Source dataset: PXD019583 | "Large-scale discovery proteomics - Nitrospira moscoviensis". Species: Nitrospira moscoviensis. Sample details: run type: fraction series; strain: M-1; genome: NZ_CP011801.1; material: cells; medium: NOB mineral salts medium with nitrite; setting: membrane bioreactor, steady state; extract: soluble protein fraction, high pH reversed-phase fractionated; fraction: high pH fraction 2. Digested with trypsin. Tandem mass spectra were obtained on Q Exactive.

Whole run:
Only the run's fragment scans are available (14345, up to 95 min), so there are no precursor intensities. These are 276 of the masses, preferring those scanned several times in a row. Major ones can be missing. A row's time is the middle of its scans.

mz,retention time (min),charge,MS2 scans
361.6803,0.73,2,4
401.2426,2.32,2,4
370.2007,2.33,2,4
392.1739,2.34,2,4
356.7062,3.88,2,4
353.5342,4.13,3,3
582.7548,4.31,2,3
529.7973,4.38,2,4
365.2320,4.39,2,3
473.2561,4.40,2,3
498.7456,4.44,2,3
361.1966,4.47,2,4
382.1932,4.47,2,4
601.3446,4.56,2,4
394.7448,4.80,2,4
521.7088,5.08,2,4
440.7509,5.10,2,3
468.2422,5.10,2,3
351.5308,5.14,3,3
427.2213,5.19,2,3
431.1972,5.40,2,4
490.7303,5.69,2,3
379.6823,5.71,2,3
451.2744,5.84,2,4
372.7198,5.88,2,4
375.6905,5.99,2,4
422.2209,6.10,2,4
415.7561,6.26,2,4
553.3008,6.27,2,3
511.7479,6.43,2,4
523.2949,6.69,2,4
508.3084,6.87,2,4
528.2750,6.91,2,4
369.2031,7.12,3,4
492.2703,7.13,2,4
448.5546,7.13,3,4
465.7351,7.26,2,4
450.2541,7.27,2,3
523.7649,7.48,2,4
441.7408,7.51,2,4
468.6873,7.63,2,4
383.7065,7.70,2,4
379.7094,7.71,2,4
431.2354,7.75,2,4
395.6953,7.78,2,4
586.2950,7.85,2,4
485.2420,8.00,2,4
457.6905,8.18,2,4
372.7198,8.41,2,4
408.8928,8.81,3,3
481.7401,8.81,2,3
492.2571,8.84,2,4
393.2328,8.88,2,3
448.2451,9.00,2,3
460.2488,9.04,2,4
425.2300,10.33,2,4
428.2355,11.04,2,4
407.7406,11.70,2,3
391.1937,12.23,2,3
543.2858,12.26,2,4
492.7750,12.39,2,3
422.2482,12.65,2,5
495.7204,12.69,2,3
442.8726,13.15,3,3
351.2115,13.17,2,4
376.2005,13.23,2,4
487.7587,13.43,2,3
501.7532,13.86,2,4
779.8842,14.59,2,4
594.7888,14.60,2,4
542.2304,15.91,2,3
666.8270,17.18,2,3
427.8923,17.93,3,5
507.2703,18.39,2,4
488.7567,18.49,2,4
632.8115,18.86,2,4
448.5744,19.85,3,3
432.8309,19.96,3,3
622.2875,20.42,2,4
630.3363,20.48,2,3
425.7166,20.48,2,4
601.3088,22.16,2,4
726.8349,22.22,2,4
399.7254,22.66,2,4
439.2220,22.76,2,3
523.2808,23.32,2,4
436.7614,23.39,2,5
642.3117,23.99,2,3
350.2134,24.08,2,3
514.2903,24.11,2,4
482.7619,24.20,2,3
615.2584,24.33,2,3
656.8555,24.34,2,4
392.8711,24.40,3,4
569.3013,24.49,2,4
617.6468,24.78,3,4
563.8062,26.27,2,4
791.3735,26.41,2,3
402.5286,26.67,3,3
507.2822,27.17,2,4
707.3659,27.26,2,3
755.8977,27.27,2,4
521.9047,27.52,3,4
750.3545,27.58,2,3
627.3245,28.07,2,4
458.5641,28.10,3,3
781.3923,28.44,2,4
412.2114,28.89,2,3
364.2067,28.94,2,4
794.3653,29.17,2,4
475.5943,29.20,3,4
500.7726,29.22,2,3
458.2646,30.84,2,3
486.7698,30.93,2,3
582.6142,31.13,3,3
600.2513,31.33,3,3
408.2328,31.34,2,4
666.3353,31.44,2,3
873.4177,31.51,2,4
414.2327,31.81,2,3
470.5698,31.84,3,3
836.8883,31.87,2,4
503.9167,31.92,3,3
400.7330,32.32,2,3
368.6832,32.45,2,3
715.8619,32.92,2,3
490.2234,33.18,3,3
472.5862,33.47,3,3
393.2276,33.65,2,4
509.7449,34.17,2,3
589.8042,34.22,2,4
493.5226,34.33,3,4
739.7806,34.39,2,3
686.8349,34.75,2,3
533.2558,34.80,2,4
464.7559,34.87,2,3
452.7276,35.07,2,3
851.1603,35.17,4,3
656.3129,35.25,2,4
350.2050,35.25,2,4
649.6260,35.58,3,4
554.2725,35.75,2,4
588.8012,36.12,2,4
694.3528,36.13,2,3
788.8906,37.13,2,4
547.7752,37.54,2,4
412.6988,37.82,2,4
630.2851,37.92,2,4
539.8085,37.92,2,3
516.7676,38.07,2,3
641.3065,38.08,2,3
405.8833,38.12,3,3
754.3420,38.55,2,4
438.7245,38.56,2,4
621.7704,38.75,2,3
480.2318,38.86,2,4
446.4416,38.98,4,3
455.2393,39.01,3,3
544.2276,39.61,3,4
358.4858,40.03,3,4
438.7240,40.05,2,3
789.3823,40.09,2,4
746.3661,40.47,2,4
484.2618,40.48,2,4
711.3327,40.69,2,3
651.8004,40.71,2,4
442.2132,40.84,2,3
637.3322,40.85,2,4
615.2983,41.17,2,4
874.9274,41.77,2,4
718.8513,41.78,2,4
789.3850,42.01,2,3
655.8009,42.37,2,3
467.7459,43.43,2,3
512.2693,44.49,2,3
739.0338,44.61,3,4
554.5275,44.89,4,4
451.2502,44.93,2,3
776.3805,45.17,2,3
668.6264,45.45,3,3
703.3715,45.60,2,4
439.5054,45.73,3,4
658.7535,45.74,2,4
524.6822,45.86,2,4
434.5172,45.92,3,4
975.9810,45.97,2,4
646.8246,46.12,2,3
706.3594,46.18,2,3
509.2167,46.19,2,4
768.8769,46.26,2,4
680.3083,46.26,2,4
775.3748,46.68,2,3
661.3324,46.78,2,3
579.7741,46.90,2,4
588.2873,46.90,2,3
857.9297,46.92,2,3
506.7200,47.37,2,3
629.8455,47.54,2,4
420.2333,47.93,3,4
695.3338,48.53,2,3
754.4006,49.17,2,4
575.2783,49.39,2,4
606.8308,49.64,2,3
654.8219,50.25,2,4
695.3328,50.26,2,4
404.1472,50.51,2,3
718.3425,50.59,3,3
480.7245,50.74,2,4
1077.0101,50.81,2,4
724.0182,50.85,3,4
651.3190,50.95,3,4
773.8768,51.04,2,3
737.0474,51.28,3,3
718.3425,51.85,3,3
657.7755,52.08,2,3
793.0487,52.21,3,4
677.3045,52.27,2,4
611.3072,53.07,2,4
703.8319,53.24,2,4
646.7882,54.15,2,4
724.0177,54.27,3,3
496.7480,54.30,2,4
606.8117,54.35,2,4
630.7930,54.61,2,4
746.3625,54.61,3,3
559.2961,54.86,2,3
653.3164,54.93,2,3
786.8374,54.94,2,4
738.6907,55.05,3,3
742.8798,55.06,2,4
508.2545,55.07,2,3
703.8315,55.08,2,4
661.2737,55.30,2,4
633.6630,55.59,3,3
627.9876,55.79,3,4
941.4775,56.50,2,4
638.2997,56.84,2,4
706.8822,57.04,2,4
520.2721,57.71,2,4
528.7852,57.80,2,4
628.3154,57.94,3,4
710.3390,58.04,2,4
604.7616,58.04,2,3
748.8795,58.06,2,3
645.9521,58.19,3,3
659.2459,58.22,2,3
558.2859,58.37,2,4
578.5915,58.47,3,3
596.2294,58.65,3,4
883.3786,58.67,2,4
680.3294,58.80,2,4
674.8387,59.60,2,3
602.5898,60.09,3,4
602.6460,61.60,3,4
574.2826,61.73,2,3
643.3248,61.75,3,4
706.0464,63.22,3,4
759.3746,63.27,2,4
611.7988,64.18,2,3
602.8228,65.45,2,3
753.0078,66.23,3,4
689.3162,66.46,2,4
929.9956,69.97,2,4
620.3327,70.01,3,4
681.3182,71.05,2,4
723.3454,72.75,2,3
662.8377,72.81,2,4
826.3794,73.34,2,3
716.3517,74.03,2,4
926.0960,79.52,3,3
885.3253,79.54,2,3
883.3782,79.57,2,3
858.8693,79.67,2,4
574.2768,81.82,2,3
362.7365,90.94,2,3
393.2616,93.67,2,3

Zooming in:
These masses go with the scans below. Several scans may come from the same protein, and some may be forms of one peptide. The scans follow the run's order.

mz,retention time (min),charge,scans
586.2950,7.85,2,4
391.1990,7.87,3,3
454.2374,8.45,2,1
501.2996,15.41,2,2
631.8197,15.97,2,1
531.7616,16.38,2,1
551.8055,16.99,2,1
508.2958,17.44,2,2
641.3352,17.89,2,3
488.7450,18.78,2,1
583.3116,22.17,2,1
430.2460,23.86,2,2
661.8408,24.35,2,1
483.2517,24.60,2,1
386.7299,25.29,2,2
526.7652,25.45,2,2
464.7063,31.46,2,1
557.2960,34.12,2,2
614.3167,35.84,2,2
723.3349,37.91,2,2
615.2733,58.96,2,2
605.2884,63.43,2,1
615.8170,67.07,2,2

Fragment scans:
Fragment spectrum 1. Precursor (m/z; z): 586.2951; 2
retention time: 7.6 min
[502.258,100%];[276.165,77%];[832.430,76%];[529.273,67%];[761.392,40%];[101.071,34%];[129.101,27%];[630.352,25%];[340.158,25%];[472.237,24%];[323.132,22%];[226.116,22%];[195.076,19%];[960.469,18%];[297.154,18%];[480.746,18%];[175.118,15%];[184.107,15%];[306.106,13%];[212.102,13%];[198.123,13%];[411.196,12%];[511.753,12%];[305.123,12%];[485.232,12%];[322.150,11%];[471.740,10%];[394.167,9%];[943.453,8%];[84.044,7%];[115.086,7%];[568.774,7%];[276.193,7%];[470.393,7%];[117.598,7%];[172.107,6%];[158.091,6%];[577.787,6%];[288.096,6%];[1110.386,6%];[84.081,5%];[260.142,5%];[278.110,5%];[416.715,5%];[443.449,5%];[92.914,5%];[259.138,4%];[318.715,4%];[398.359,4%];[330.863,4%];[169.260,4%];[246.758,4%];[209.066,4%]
Identified fragments: 175.118 (y1) | 276.165 (y2) | 502.258 (y4) | 630.352 (y5) | 761.392 (y6) | 832.430 (y7) | 416.715 (y7^2+) | 480.746 (y8^2+) | 529.273 (y9^2+) | 212.102 (b2) | 340.158 (b3) | 411.196 (b4) | 158.091 (y1-NH3) | 259.138 (y2-NH3) | 485.232 (y4-NH3) | 943.453 (y8-NH3) | 471.740 (y8-H2O^2+) | 472.237 (y8-NH3^2+) | 195.076 (b2-NH3) | 322.150 (b3-H2O) | 323.132 (b3-NH3) | 394.167 (b4-NH3) | 184.107 (a2) | 198.123 (internal-PQ-CO) | 226.116 (internal-PQ) | 260.142 (internal-MK) | 297.154 (internal-PQA) | 84.044 (immonium E-H2O) | 84.081 (immonium K-NH3) | 101.071 (immonium Q)
Rank 1: NPQAMKPETR, probability 0.99

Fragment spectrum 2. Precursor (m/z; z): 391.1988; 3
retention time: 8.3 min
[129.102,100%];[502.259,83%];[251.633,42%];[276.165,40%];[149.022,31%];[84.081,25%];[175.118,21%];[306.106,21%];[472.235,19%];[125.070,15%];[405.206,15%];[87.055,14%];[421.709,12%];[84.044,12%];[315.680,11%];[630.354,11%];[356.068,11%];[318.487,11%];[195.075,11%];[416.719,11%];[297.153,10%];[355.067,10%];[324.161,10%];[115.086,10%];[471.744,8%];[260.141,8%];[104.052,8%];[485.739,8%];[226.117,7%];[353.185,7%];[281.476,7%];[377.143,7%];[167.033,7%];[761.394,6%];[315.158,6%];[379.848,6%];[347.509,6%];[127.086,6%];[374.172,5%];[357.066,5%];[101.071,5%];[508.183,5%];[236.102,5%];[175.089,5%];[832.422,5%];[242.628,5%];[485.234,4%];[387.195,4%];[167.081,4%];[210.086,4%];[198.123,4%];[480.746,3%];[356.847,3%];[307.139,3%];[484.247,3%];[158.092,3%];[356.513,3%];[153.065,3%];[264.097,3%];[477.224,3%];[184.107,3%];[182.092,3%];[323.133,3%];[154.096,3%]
The same neutral mass as scan 1, at another charge. Shared peaks include that scan's y1, y2, y4, y5, y6, y7, y7^2+ and y8^2+.
Identified fragments: 175.118 (y1) | 276.165 (y2) | 405.206 (y3) | 502.259 (y4) | 251.633 (y4^2+) | 630.354 (y5) | 315.680 (y5^2+) | 761.394 (y6) | 832.422 (y7) | 416.719 (y7^2+) | 480.746 (y8^2+) | 353.185 (y9^3+) | 158.092 (y1-NH3) | 387.195 (y3-H2O) | 484.247 (y4-H2O) | 485.234 (y4-NH3) | 242.628 (y4-H2O^2+) | 471.744 (y8-H2O^2+) | 472.235 (y8-NH3^2+) | 195.075 (b2-NH3) | 323.133 (b3-NH3) | 87.055 (a1) | 184.107 (a2) | 198.123 (internal-PQ-CO) | 226.117 (internal-PQ) | 260.141 (internal-MK) | 297.153 (internal-PQA) | 84.044 (immonium E-H2O) | 84.081 (immonium K-NH3) | 101.071 (immonium Q) | 104.052 (immonium M)
Rank 1: NPQAMKPETR, probability 0.99

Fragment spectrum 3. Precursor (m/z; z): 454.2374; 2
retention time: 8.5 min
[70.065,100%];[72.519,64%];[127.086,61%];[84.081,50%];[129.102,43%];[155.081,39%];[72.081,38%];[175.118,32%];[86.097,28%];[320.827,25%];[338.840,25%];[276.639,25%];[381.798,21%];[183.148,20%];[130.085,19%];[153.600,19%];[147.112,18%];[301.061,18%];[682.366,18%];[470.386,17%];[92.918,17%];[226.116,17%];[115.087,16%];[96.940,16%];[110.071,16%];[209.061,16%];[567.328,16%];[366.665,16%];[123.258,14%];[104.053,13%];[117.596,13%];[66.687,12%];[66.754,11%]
Identified fragments: 175.118 (y1) | 567.328 (y5) | 682.366 (y6) | 155.081 (b2) | 226.116 (b3) | 127.086 (a2) | 70.065 (immonium P) | 86.097 (immonium L/I) | 110.071 (immonium H)
Rank 1: GPADIHAAR, probability 0.95

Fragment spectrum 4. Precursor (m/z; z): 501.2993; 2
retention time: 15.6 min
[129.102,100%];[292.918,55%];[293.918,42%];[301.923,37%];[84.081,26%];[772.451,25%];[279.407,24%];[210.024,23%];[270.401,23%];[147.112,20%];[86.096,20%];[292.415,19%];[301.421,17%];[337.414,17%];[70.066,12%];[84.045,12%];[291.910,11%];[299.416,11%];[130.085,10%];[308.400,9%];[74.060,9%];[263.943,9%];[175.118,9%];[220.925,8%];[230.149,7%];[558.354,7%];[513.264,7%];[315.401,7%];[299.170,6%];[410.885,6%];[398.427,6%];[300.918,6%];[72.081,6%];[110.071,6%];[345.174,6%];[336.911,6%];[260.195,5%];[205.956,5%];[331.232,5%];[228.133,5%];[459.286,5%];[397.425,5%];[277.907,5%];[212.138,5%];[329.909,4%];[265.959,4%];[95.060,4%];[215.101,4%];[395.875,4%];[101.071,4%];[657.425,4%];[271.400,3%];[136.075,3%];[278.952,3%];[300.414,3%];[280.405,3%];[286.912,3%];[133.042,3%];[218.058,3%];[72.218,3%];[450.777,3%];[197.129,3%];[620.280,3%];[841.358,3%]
Identified fragments: 147.112 (y1) | 260.195 (y2) | 331.232 (y3) | 459.286 (y4) | 558.354 (y5) | 657.425 (y6) | 772.451 (y7) | 450.777 (y8^2+) | 230.149 (b2) | 345.174 (b3) | 129.102 (y1-H2O) | 130.085 (y1-NH3) | 212.138 (b2-H2O) | 74.060 (a1) | 72.081 (immonium V) | 84.045 (immonium Q-NH3) | 84.081 (immonium K-NH3) | 86.096 (immonium L/I) | 101.071 (immonium Q)
Rank 1: TKDVVQALK, probability 0.99

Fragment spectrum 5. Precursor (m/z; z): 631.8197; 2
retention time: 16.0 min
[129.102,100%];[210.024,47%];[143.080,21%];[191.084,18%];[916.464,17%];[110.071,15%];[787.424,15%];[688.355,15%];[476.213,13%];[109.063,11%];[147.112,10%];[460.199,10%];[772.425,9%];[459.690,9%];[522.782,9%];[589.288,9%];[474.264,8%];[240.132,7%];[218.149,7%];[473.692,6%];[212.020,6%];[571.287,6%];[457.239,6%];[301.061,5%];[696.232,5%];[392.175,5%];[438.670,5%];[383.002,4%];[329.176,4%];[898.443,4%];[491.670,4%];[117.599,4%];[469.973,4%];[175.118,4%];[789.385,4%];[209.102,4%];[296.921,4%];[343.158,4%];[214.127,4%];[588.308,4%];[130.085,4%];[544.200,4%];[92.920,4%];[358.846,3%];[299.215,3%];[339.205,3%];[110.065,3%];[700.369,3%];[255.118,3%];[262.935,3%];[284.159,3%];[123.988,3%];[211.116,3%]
Identified fragments: 147.112 (y1) | 218.149 (y2) | 474.264 (y4) | 589.288 (y5) | 688.355 (y6) | 787.424 (y7) | 916.464 (y8) | 522.782 (y9^2+) | 588.308 (y10^2+) | 476.213 (b4) | 789.385 (b7) | 129.102 (y1-H2O) | 130.085 (y1-NH3) | 329.176 (y3-NH3) | 457.239 (y4-NH3) | 571.287 (y5-H2O) | 898.443 (y8-H2O) | 191.084 (a2) | 343.158 (internal-VDQ)
Rank 1: SMKEVVDQQAK, probability 0.99

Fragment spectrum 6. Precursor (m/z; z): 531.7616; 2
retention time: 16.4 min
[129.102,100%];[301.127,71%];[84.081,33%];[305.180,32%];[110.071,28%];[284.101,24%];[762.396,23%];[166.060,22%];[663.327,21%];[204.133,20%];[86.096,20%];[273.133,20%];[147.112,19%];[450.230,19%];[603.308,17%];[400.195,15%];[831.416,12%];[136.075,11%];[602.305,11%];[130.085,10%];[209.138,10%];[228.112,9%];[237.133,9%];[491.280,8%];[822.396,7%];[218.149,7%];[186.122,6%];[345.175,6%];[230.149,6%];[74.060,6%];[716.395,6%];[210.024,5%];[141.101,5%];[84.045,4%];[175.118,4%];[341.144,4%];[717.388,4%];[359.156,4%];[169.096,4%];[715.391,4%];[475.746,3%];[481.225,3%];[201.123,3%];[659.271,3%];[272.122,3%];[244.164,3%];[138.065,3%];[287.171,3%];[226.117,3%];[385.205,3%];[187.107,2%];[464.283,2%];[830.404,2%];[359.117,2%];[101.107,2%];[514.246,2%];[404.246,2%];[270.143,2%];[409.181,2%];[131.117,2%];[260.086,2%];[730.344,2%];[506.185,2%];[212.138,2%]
Identified fragments: 147.112 (y1) | 204.133 (y2) | 305.180 (y3) | 404.246 (y4) | 491.280 (y5) | 663.327 (y7) | 762.396 (y8) | 450.230 (y9^2+) | 301.127 (b2) | 400.195 (b3) | 659.271 (b6) | 129.102 (y1-H2O) | 130.085 (y1-NH3) | 186.122 (y2-H2O) | 187.107 (y2-NH3) | 287.171 (y3-H2O) | 273.133 (a2) | 201.123 (internal-VT) | 209.138 (internal-HV-CO) | 237.133 (internal-HV) | 260.086 (internal-GDS) | 272.122 (internal-VGD) | 345.175 (internal-SVTG) | 359.156 (internal-VGDS) | 409.181 (internal-HVGD) | 74.060 (immonium T) | 84.081 (immonium K-NH3) | 101.107 (immonium K) | 110.071 (immonium H) | 136.075 (immonium Y)
Rank 1: YHVGDSVTGK, probability 0.99

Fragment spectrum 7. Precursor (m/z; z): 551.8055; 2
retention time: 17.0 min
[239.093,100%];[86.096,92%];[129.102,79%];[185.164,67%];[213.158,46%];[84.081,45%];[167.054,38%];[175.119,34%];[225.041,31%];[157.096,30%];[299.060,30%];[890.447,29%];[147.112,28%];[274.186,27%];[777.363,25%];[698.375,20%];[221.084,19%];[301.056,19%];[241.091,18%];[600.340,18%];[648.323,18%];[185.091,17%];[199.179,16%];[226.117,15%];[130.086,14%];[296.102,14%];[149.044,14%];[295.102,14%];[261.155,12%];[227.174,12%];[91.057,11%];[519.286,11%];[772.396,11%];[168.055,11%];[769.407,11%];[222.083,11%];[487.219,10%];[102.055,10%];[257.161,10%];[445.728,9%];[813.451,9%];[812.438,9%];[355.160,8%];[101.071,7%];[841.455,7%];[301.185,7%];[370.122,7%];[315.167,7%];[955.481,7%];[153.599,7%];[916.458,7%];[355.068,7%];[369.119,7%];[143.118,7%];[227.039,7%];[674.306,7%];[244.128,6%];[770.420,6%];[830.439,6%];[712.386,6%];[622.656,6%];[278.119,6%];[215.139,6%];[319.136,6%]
Identified fragments: 147.112 (y1) | 519.286 (y4) | 648.323 (y5) | 777.363 (y6) | 890.447 (y7) | 445.728 (y7^2+) | 213.158 (b2) | 129.102 (y1-H2O) | 130.086 (y1-NH3) | 244.128 (y2-H2O) | 185.164 (a2) | 84.081 (immonium K-NH3) | 86.096 (immonium L/I) | 102.055 (immonium E)
Rank 1: VLLEETRDK, probability 0.99

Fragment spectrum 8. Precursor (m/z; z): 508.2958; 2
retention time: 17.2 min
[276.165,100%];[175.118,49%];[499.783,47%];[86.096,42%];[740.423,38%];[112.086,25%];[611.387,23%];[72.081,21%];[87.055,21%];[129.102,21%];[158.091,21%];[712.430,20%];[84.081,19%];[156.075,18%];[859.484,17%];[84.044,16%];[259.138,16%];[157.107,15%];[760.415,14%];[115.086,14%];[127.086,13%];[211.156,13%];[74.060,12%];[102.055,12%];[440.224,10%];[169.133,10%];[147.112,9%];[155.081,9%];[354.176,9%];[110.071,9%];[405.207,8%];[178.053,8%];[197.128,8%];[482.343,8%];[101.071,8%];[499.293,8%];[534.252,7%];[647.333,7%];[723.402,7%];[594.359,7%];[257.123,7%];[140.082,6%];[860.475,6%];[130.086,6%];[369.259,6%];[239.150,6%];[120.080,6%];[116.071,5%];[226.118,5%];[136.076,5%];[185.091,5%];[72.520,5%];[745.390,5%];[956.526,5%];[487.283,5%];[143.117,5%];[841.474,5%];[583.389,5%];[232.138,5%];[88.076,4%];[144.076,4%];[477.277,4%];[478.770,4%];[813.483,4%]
Identified fragments: 175.118 (y1) | 276.165 (y2) | 405.207 (y3) | 534.252 (y4) | 647.333 (y5) | 760.415 (y6) | 859.484 (y7) | 369.259 (b3) | 482.343 (b4) | 611.387 (b5) | 740.423 (b6) | 841.474 (b7) | 157.107 (y1-H2O) | 158.091 (y1-NH3) | 259.138 (y2-NH3) | 239.150 (b2-NH3) | 594.359 (b5-NH3) | 723.402 (b6-NH3) | 583.389 (a5) | 712.430 (a6) | 813.483 (a7) | 499.293 (precursor-H2O^2+) | 499.783 (precursor-NH3^2+) | 72.081 (immonium V) | 74.060 (immonium T) | 84.044 (immonium E-H2O) | 86.096 (immonium L/I) | 102.055 (immonium E) | 112.086 (immonium R-NH3)
Rank 1: RVLLEETR, probability 0.99

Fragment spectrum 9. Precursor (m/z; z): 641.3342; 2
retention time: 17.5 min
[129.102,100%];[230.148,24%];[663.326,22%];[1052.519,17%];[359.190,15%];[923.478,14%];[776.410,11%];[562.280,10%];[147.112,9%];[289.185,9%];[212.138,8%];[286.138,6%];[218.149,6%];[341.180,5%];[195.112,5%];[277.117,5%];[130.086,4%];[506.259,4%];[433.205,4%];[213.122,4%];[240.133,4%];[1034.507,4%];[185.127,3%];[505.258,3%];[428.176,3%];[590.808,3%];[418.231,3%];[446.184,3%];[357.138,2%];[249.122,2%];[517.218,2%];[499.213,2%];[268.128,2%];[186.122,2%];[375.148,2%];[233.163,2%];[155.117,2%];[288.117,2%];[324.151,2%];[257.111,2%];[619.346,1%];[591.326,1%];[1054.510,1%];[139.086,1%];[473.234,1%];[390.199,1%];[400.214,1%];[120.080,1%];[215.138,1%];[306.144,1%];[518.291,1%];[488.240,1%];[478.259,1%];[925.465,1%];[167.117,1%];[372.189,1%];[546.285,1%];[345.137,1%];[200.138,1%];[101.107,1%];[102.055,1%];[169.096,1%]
Identified fragments: 147.112 (y1) | 218.149 (y2) | 289.185 (y3) | 418.231 (y4) | 505.258 (y5) | 562.280 (y6) | 663.326 (y7) | 776.410 (y8) | 923.478 (y9) | 1052.519 (y10) | 590.808 (y11^2+) | 230.148 (b2) | 359.190 (b3) | 506.259 (b4) | 619.346 (b5) | 129.102 (y1-H2O) | 130.086 (y1-NH3) | 200.138 (y2-H2O) | 400.214 (y4-H2O) | 1034.507 (y10-H2O) | 212.138 (b2-H2O) | 213.122 (b2-NH3) | 341.180 (b3-H2O) | 215.138 (internal-IT) | 249.122 (internal-EF-CO) | 277.117 (internal-EF) | 288.117 (internal-SEA) | 345.137 (internal-GSEA) | 372.189 (internal-EFI-H2O) | 375.148 (internal-TGSE) | 390.199 (internal-EFI) | 518.291 (internal-KEFI) | 101.107 (immonium K) | 102.055 (immonium E) | 120.080 (immonium F)
Rank 1: TKEFITGSEAAK, probability 0.99

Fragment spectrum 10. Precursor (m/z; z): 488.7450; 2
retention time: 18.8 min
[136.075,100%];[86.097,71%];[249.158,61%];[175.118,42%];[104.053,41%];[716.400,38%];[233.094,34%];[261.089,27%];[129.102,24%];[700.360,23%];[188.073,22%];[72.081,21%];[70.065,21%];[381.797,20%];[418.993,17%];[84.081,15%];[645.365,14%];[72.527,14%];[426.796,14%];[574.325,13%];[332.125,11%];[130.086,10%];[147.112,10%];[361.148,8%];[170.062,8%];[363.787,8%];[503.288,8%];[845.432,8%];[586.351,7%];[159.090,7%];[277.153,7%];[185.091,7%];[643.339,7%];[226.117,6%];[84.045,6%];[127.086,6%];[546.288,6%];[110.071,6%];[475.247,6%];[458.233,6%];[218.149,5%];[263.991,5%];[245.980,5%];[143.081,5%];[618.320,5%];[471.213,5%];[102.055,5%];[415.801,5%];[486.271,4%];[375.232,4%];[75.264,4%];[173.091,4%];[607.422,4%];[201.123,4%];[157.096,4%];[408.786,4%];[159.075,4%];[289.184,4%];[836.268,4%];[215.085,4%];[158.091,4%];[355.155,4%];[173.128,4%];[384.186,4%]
Identified fragments: 175.118 (y1) | 375.232 (y3) | 503.288 (y4) | 574.325 (y5) | 645.365 (y6) | 716.400 (y7) | 845.432 (y8) | 261.089 (b2) | 332.125 (b3) | 158.091 (y1-NH3) | 486.271 (y4-NH3) | 233.094 (a2) | 84.045 (immonium E-H2O) | 86.097 (immonium L/I) | 102.055 (immonium E) | 104.053 (immonium M)
Rank 1: MEAAAQSLR, probability 0.99
Probably mixed in: YIGPAGEAAK (2+), giving 147.112 (y1) | 218.149 (y2) | 277.153 (b2) | 289.184 (y3) | 475.247 (y5) | 546.288 (y6) | 643.339 (y7) | 700.360 (y8)

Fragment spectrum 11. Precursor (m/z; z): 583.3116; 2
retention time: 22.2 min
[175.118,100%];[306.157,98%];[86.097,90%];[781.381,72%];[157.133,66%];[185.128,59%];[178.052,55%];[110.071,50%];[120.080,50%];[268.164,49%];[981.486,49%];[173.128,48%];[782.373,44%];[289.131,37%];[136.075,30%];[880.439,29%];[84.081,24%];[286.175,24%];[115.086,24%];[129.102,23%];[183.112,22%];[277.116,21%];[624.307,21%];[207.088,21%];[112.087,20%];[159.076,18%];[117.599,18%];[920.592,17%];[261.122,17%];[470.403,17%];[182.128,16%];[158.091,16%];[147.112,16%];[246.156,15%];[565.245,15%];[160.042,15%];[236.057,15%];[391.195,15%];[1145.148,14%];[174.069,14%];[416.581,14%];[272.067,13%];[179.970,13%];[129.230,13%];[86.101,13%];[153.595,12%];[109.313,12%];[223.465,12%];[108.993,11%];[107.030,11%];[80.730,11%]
Identified fragments: 147.112 (y1) | 781.381 (y6) | 391.195 (y6^2+) | 880.439 (y7) | 981.486 (y8) | 185.128 (b2) | 286.175 (b3) | 129.102 (y1-H2O) | 268.164 (b3-H2O) | 157.133 (a2) | 84.081 (immonium K-NH3) | 86.097 (immonium L/I) | 112.087 (immonium R-NH3) | 136.075 (immonium Y)
Rank 1: ALTVAEDRYK, probability 0.90

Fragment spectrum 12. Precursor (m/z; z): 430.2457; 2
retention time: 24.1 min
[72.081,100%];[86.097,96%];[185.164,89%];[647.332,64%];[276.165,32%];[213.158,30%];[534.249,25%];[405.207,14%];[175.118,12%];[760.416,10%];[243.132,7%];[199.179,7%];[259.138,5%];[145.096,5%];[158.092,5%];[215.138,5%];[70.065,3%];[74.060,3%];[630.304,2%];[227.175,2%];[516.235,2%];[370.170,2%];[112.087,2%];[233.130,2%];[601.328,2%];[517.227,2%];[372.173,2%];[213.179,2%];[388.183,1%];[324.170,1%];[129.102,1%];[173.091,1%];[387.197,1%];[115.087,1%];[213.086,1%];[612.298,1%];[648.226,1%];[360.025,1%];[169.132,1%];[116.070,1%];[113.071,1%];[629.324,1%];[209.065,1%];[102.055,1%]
Relative to scan 8, this peptide measures about 156.10 Da lighter. Shared peaks include scan 8's y1, y2, y3, y4, y5 and y6. Shifted by that mass: that scan's b3 to 213.158 (b2 here).
Identified fragments: 175.118 (y1) | 276.165 (y2) | 405.207 (y3) | 534.249 (y4) | 647.332 (y5) | 324.170 (y5^2+) | 760.416 (y6) | 213.158 (b2) | 158.092 (y1-NH3) | 259.138 (y2-NH3) | 387.197 (y3-H2O) | 388.183 (y3-NH3) | 516.235 (y4-H2O) | 517.227 (y4-NH3) | 629.324 (y5-H2O) | 630.304 (y5-NH3) | 185.164 (a2) | 199.179 (internal-LL-CO) | 215.138 (internal-LE-CO) | 227.175 (internal-LL) | 243.132 (internal-LE) | 372.173 (internal-LEE) | 72.081 (immonium V) | 74.060 (immonium T) | 86.097 (immonium L/I) | 102.055 (immonium E) | 112.087 (immonium R-NH3)
Rank 1: VLLEETR, probability 0.99

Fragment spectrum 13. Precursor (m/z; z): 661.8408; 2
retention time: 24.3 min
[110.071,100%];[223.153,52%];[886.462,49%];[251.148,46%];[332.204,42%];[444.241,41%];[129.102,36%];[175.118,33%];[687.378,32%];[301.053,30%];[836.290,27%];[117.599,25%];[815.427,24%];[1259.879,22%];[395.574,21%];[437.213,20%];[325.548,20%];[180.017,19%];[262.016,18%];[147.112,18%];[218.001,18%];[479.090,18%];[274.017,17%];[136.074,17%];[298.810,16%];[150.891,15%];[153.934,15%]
Identified fragments: 175.118 (y1) | 687.378 (y6) | 815.427 (y7) | 886.462 (y8) | 437.213 (b4) | 110.071 (immonium H)
Rank 1: LGEHAQALEQAR, probability 0.90

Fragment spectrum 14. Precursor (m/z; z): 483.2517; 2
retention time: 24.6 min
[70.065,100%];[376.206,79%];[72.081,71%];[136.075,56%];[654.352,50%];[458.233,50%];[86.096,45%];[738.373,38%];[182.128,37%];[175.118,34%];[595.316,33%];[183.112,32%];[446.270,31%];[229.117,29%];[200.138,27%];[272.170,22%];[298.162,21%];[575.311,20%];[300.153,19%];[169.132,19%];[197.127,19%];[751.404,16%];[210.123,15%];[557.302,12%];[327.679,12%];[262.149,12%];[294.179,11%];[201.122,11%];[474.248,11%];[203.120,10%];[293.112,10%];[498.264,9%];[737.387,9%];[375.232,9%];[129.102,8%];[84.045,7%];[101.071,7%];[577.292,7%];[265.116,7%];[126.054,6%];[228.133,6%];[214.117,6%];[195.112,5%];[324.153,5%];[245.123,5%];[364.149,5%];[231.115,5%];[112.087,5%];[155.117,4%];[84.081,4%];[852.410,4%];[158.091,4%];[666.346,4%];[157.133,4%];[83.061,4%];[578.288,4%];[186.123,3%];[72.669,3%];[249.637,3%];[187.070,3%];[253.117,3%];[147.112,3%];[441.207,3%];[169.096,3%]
Identified fragments: 175.118 (y1) | 262.149 (y2) | 375.232 (y3) | 446.270 (y4) | 575.311 (y5) | 738.373 (y6) | 228.133 (b2) | 158.091 (y1-NH3) | 245.123 (y2-NH3) | 557.302 (y5-H2O) | 210.123 (b2-H2O) | 101.071 (a1) | 200.138 (a2) | 474.248 (precursor-H2O^2+) | 364.149 (internal-YEA) | 72.081 (immonium V) | 84.045 (immonium E-H2O) | 86.096 (immonium L/I) | 112.087 (immonium R-NH3) | 136.075 (immonium Y)
Rank 1: QVYEAISR, probability 0.95
Probably mixed in: LDAAPPEPR (2+), giving 229.117 (b2) | 272.170 (y2) | 300.153 (b3) | 498.264 (y4) | 595.316 (y5) | 737.387 (y7) | 852.410 (y8)

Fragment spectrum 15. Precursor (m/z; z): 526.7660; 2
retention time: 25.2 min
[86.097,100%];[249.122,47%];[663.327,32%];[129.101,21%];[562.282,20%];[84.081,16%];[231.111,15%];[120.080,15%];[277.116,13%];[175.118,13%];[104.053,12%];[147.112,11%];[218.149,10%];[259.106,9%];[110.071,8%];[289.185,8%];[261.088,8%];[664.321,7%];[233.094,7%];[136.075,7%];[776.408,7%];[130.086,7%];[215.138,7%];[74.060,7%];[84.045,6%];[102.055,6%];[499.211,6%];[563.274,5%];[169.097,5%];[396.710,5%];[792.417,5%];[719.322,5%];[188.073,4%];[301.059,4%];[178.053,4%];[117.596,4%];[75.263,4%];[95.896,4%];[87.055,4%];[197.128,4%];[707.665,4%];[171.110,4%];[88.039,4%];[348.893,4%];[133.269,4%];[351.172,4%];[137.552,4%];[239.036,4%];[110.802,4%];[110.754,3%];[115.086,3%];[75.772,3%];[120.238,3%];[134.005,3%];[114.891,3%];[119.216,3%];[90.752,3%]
Against scan 9, the neutral mass is about 229.14 Da lighter. Recurring here: that scan's y1, y2, y3, y6, y7 and y8. Shifted by that mass: scan 9's b4 to 277.116 (b2 here).
Identified fragments: 147.112 (y1) | 218.149 (y2) | 289.185 (y3) | 562.282 (y6) | 663.327 (y7) | 776.408 (y8) | 277.116 (b2) | 129.101 (y1-H2O) | 130.086 (y1-NH3) | 259.106 (b2-H2O) | 102.055 (a1) | 249.122 (a2) | 197.128 (internal-IT-H2O) | 215.138 (internal-IT) | 74.060 (immonium T) | 84.045 (immonium E-H2O) | 84.081 (immonium K-NH3) | 86.097 (immonium L/I) | 120.080 (immonium F)
Rank 1: EFITGSEAAK, probability 0.99

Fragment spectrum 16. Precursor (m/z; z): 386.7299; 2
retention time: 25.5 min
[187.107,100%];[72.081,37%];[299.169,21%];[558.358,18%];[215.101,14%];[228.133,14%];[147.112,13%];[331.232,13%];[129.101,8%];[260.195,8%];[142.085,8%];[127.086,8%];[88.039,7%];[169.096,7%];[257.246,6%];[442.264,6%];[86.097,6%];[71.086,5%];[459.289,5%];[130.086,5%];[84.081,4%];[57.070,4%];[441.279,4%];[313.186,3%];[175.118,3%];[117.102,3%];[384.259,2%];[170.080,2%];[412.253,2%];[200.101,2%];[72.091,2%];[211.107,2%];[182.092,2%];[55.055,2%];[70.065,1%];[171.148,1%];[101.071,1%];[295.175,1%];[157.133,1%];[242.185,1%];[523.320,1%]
Relative to scan 4, this peptide measures about 229.14 Da lighter. Recurring here: scan 4's y1, y2, y3, y4 and y5.
Identified fragments: 147.112 (y1) | 260.195 (y2) | 331.232 (y3) | 459.289 (y4) | 558.358 (y5) | 215.101 (b2) | 129.101 (y1-H2O) | 130.086 (y1-NH3) | 242.185 (y2-H2O) | 441.279 (y4-H2O) | 442.264 (y4-NH3) | 88.039 (a1) | 187.107 (a2) | 200.101 (internal-QA) | 228.133 (internal-VQ) | 299.169 (internal-VQA) | 313.186 (internal-QAL) | 412.253 (internal-VQAL) | 72.081 (immonium V) | 84.081 (immonium K-NH3) | 86.097 (immonium L/I) | 101.071 (immonium Q)
Rank 1: DVVQALK, probability 0.99

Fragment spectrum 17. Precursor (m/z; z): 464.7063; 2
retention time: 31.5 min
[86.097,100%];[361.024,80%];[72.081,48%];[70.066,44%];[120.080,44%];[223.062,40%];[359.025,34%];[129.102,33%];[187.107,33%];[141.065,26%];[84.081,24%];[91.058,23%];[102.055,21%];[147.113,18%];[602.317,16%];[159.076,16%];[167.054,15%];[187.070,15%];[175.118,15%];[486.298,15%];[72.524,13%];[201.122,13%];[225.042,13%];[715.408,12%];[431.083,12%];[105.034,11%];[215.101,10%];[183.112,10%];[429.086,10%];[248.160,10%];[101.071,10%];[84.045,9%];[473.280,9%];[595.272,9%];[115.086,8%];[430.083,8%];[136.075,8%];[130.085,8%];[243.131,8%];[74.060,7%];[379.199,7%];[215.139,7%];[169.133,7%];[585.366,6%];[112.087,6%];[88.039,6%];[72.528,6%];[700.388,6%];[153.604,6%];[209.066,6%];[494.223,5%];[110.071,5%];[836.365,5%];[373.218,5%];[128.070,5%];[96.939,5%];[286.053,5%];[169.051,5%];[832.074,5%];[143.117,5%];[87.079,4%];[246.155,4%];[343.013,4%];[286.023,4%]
Identified fragments: 147.113 (y1) | 248.160 (y2) | 379.199 (y3) | 494.223 (y4) | 595.272 (y5) | 187.070 (b2) | 129.102 (y1-H2O) | 130.085 (y1-NH3) | 159.076 (a2) | 74.060 (immonium T) | 84.081 (immonium K-NH3) | 88.039 (immonium D) | 120.080 (immonium F)
Rank 1: ADFTDMTK, probability 0.90

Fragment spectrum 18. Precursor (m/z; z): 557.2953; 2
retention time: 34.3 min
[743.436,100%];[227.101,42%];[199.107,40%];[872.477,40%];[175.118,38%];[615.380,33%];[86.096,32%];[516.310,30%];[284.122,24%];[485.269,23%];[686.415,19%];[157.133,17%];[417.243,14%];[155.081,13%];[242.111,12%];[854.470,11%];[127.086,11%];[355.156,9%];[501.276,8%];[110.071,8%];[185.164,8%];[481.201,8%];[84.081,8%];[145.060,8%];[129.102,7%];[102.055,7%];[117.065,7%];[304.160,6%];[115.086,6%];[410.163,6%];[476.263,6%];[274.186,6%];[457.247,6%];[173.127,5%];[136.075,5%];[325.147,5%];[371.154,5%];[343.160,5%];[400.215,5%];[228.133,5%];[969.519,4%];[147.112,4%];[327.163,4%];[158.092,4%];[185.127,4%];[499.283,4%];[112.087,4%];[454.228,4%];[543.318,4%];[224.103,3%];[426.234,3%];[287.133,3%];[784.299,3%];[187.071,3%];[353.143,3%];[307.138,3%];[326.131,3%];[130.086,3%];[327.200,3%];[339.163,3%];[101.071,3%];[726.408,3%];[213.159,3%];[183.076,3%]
Identified fragments: 175.118 (y1) | 304.160 (y2) | 417.243 (y3) | 516.310 (y4) | 615.380 (y5) | 686.415 (y6) | 743.436 (y7) | 872.477 (y8) | 485.269 (y9^2+) | 145.060 (b2) | 242.111 (b3) | 371.154 (b4) | 158.092 (y1-NH3) | 287.133 (y2-NH3) | 400.215 (y3-NH3) | 499.283 (y4-NH3) | 726.408 (y7-NH3) | 854.470 (y8-H2O) | 476.263 (y9-H2O^2+) | 224.103 (b3-H2O) | 353.143 (b4-H2O) | 410.163 (b5-H2O) | 481.201 (b6-H2O) | 117.065 (a2) | 343.160 (a4) | 127.086 (internal-GP-CO) | 155.081 (internal-GP) | 185.164 (internal-VL-CO) | 187.071 (internal-EG) | 199.107 (internal-PE-CO) | 213.159 (internal-VL) | 227.101 (internal-PE) | 228.133 (internal-GAV) | 284.122 (internal-GPE) | 327.200 (internal-GAVV) | 355.156 (internal-PEGA) | 454.228 (internal-PEGAV) | 86.096 (immonium L/I) | 102.055 (immonium E) | 112.087 (immonium R-NH3)
Rank 1: SGPEGAVVLER, probability 0.99

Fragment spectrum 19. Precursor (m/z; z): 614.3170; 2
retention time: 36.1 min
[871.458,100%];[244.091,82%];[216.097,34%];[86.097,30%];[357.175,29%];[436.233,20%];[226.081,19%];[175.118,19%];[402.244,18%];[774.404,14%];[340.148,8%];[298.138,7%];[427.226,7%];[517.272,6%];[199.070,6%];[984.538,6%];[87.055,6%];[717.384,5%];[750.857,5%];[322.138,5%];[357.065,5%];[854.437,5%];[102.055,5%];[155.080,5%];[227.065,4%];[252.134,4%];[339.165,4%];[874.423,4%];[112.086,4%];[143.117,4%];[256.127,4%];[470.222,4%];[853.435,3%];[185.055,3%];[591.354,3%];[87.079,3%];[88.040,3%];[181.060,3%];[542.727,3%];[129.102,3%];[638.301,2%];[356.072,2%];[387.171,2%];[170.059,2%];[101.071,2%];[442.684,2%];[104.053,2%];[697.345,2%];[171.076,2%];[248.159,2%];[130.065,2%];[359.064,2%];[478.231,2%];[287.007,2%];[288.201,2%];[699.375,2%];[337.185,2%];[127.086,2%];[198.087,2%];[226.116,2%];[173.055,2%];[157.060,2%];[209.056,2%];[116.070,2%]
Identified fragments: 175.118 (y1) | 402.244 (y3) | 517.272 (y4) | 717.384 (y6) | 774.404 (y7) | 871.458 (y8) | 436.233 (y8^2+) | 984.538 (y9) | 244.091 (b2) | 357.175 (b3) | 699.375 (y6-H2O) | 854.437 (y8-NH3) | 427.226 (y8-H2O^2+) | 226.081 (b2-H2O) | 227.065 (b2-NH3) | 339.165 (b3-H2O) | 340.148 (b3-NH3) | 87.055 (a1) | 216.097 (a2) | 127.086 (internal-PG-CO) | 155.080 (internal-PG) | 256.127 (internal-PGT) | 470.222 (internal-PGTVD) | 86.097 (immonium L/I) | 88.040 (immonium D) | 101.071 (immonium Q) | 102.055 (immonium E) | 112.086 (immonium R-NH3)
Rank 1: NELPGTVDQVR, probability 0.99

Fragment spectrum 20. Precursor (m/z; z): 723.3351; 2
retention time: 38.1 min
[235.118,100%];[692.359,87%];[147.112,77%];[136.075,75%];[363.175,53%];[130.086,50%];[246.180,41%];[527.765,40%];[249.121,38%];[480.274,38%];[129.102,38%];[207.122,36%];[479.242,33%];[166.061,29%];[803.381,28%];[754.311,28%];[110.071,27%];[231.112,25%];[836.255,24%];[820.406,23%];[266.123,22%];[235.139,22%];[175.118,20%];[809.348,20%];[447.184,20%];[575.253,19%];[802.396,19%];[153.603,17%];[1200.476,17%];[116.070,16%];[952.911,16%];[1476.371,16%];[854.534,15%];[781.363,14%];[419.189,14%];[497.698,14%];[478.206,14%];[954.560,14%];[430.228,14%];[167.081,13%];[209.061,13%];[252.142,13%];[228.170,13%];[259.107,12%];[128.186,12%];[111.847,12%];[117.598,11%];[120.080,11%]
Identified fragments: 147.112 (y1) | 246.180 (y2) | 480.274 (y4) | 692.359 (y6) | 820.406 (y7) | 479.242 (y8^2+) | 527.765 (y9^2+) | 754.311 (b6) | 1200.476 (b10) | 129.102 (y1-H2O) | 130.086 (y1-NH3) | 228.170 (y2-H2O) | 802.396 (y7-H2O) | 803.381 (y7-NH3) | 259.107 (b2-H2O) | 249.121 (a2) | 207.122 (internal-PH-CO) | 235.118 (internal-PH) | 266.123 (internal-HQ) | 363.175 (internal-PHQ) | 447.184 (internal-PDAY) | 575.253 (internal-PHQPD) | 110.071 (immonium H) | 120.080 (immonium F) | 136.075 (immonium Y)
Rank 1: EFDPHQPDAYVK, probability 0.99

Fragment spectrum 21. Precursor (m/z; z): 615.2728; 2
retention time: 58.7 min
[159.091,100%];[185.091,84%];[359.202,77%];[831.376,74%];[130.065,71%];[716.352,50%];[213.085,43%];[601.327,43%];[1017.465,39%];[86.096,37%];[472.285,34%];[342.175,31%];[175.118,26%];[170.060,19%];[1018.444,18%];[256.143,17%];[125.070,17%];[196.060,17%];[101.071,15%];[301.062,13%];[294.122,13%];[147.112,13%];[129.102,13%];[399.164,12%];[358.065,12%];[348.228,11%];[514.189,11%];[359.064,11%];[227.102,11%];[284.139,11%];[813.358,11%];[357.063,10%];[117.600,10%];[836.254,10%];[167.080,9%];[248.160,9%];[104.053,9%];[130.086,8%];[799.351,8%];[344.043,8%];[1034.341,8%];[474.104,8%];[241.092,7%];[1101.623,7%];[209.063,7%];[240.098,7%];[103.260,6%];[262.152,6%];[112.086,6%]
Identified fragments: 175.118 (y1) | 262.152 (y2) | 359.202 (y3) | 472.285 (y4) | 601.327 (y5) | 716.352 (y6) | 831.376 (y7) | 1017.465 (y8) | 213.085 (b2) | 399.164 (b3) | 514.189 (b4) | 342.175 (y3-NH3) | 185.091 (a2) | 256.143 (internal-PW-CO) | 284.139 (internal-PW) | 86.096 (immonium L/I) | 112.086 (immonium R-NH3) | 159.091 (immonium W)
Rank 1: DPWDDEIPSR, probability 0.99

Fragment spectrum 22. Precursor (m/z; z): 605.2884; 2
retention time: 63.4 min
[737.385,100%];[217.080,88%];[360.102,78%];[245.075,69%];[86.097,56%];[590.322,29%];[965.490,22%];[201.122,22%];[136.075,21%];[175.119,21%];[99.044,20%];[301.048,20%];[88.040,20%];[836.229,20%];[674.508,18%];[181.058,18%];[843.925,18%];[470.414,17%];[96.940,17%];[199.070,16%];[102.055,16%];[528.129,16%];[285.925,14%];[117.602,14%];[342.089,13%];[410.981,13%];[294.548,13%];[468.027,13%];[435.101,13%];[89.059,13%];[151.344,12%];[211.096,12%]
Identified fragments: 175.119 (y1) | 590.322 (y5) | 737.385 (y6) | 965.490 (y8) | 245.075 (b2) | 360.102 (b3) | 342.089 (b3-H2O) | 88.040 (a1) | 217.080 (a2) | 201.122 (internal-IS) | 86.097 (immonium L/I) | 102.055 (immonium E)
Rank 1: DEDIFNTISR, probability 0.99

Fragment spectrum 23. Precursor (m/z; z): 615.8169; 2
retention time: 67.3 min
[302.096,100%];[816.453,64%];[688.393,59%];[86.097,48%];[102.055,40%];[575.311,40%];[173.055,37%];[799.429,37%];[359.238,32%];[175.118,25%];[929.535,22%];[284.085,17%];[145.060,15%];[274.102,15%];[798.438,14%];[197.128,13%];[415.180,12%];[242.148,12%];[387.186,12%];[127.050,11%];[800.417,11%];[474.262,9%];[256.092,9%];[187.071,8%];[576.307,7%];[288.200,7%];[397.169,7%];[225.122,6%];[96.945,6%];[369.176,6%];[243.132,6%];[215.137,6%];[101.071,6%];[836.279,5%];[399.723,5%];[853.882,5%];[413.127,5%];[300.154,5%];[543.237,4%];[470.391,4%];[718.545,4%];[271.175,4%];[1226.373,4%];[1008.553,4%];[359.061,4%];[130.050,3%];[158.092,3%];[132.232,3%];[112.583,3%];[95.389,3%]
Identified fragments: 175.118 (y1) | 288.200 (y2) | 359.238 (y3) | 474.262 (y4) | 575.311 (y5) | 688.393 (y6) | 816.453 (y7) | 929.535 (y8) | 173.055 (b2) | 302.096 (b3) | 415.180 (b4) | 543.237 (b5) | 158.092 (y1-NH3) | 271.175 (y2-NH3) | 798.438 (y7-H2O) | 799.429 (y7-NH3) | 399.723 (y7-H2O^2+) | 284.085 (b3-H2O) | 397.169 (b4-H2O) | 145.060 (a2) | 274.102 (a3) | 387.186 (a4) | 187.071 (internal-GE) | 197.128 (internal-LT-H2O) | 215.137 (internal-LT) | 225.122 (internal-EI-H2O) | 242.148 (internal-IQ) | 243.132 (internal-EI) | 300.154 (internal-GEI) | 86.097 (immonium L/I) | 101.071 (immonium Q) | 102.055 (immonium E)
Rank 1: N(+0.98)GEIQLTDALR, probability 0.99

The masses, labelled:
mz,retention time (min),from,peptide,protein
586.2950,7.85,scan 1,NPQAMKPETR,Putative dihem cytochrome c (A0A0K2G990)
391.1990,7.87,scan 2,NPQAMKPETR,Putative dihem cytochrome c (A0A0K2G990)
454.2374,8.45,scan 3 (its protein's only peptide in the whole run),GPADIHAAR,pyk (rests on one peptide)
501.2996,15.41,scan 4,TKDVVQALK,"Putative Regulator protein, AsnC family (A0A0K2GCH1)"
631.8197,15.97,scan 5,SMKEVVDQQAK,Uncharacterized protein (A0A0K2GAR3)
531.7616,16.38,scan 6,YHVGDSVTGK,rpsA
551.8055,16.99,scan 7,VLLEETRDK,rpsA
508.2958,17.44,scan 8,RVLLEETR,rpsA
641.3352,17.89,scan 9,TKEFITGSEAAK,forA
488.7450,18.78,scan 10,MEAAAQSLR,Putative Outer membrane efflux protein (A0A0K2GI97)
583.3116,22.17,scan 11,ALTVAEDRYK,Putative Outer membrane efflux protein (A0A0K2GI97)
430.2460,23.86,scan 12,VLLEETR,rpsA
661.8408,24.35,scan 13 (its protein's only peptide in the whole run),LGEHAQALEQAR,YkgJ family cysteine cluster protein (A0A0K2GJI4) (rests on one peptide)
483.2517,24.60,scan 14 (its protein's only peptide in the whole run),QVYEAISR,S23 ribosomal protein (A0A0K2GG34) (rests on one peptide)
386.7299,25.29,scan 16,DVVQALK,"Putative Regulator protein, AsnC family (A0A0K2GCH1)"
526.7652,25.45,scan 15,EFITGSEAAK,forA
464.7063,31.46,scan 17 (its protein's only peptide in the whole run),ADFTDMTK,NodB homology domain-containing protein (A0A0K2GFQ0) (rests on one peptide)
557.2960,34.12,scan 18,SGPEGAVVLER,Uncharacterized protein (A0A0K2GAR3)
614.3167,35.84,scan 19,NELPGTVDQVR,"Putative RND efflux system, membrane fusion protein (A0A0K2G6B4)"
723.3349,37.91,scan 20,EFDPHQPDAYVK,"Putative nitrate ABC transporter, nitrate binding protein NrtA (A0A0K2GA00)"
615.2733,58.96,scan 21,DPWDDEIPSR,rpsA
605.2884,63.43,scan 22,DEDIFNTISR,Putative dihem cytochrome c (A0A0K2G990)
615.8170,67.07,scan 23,N(+0.98)GEIQLTDALR,galU

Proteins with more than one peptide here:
- Scans 1, 2 and 22: 2 peptides of Putative dihem cytochrome c (NITMOv2_0741, A0A0K2G990). These scans cover residues 80-89 and 288-297 of its 333 residues.
- Scans 4 and 16: 2 peptides of Putative Regulator protein, AsnC family (NITMOv2_2239, A0A0K2GCH1). These scans cover residues 16-24 of its 78 residues.
- Scans 5 and 18: 2 peptides of Uncharacterized protein (NITMOv2_1264, A0A0K2GAR3). These scans cover residues 46-56 and 241-251 of its 273 residues.
- Scans 6, 7, 8, 12 and 21: 5 peptides of Small ribosomal subunit protein bS1 (rpsA, A0A0K2G782). These scans cover residues 179-188 and 447-466 of its 569 residues.
- Scans 9 and 15: 2 peptides of Pyruvate:ferredoxin oxidoreductase alpha subunit (forA, A0A0K2G835). These scans cover residues 51-62 of its 444 residues.
- Scans 10 and 11: 2 peptides of Putative Outer membrane efflux protein (NITMOv2_4293, A0A0K2GI97). These scans cover residues 208-217 and 410-418 of its 492 residues.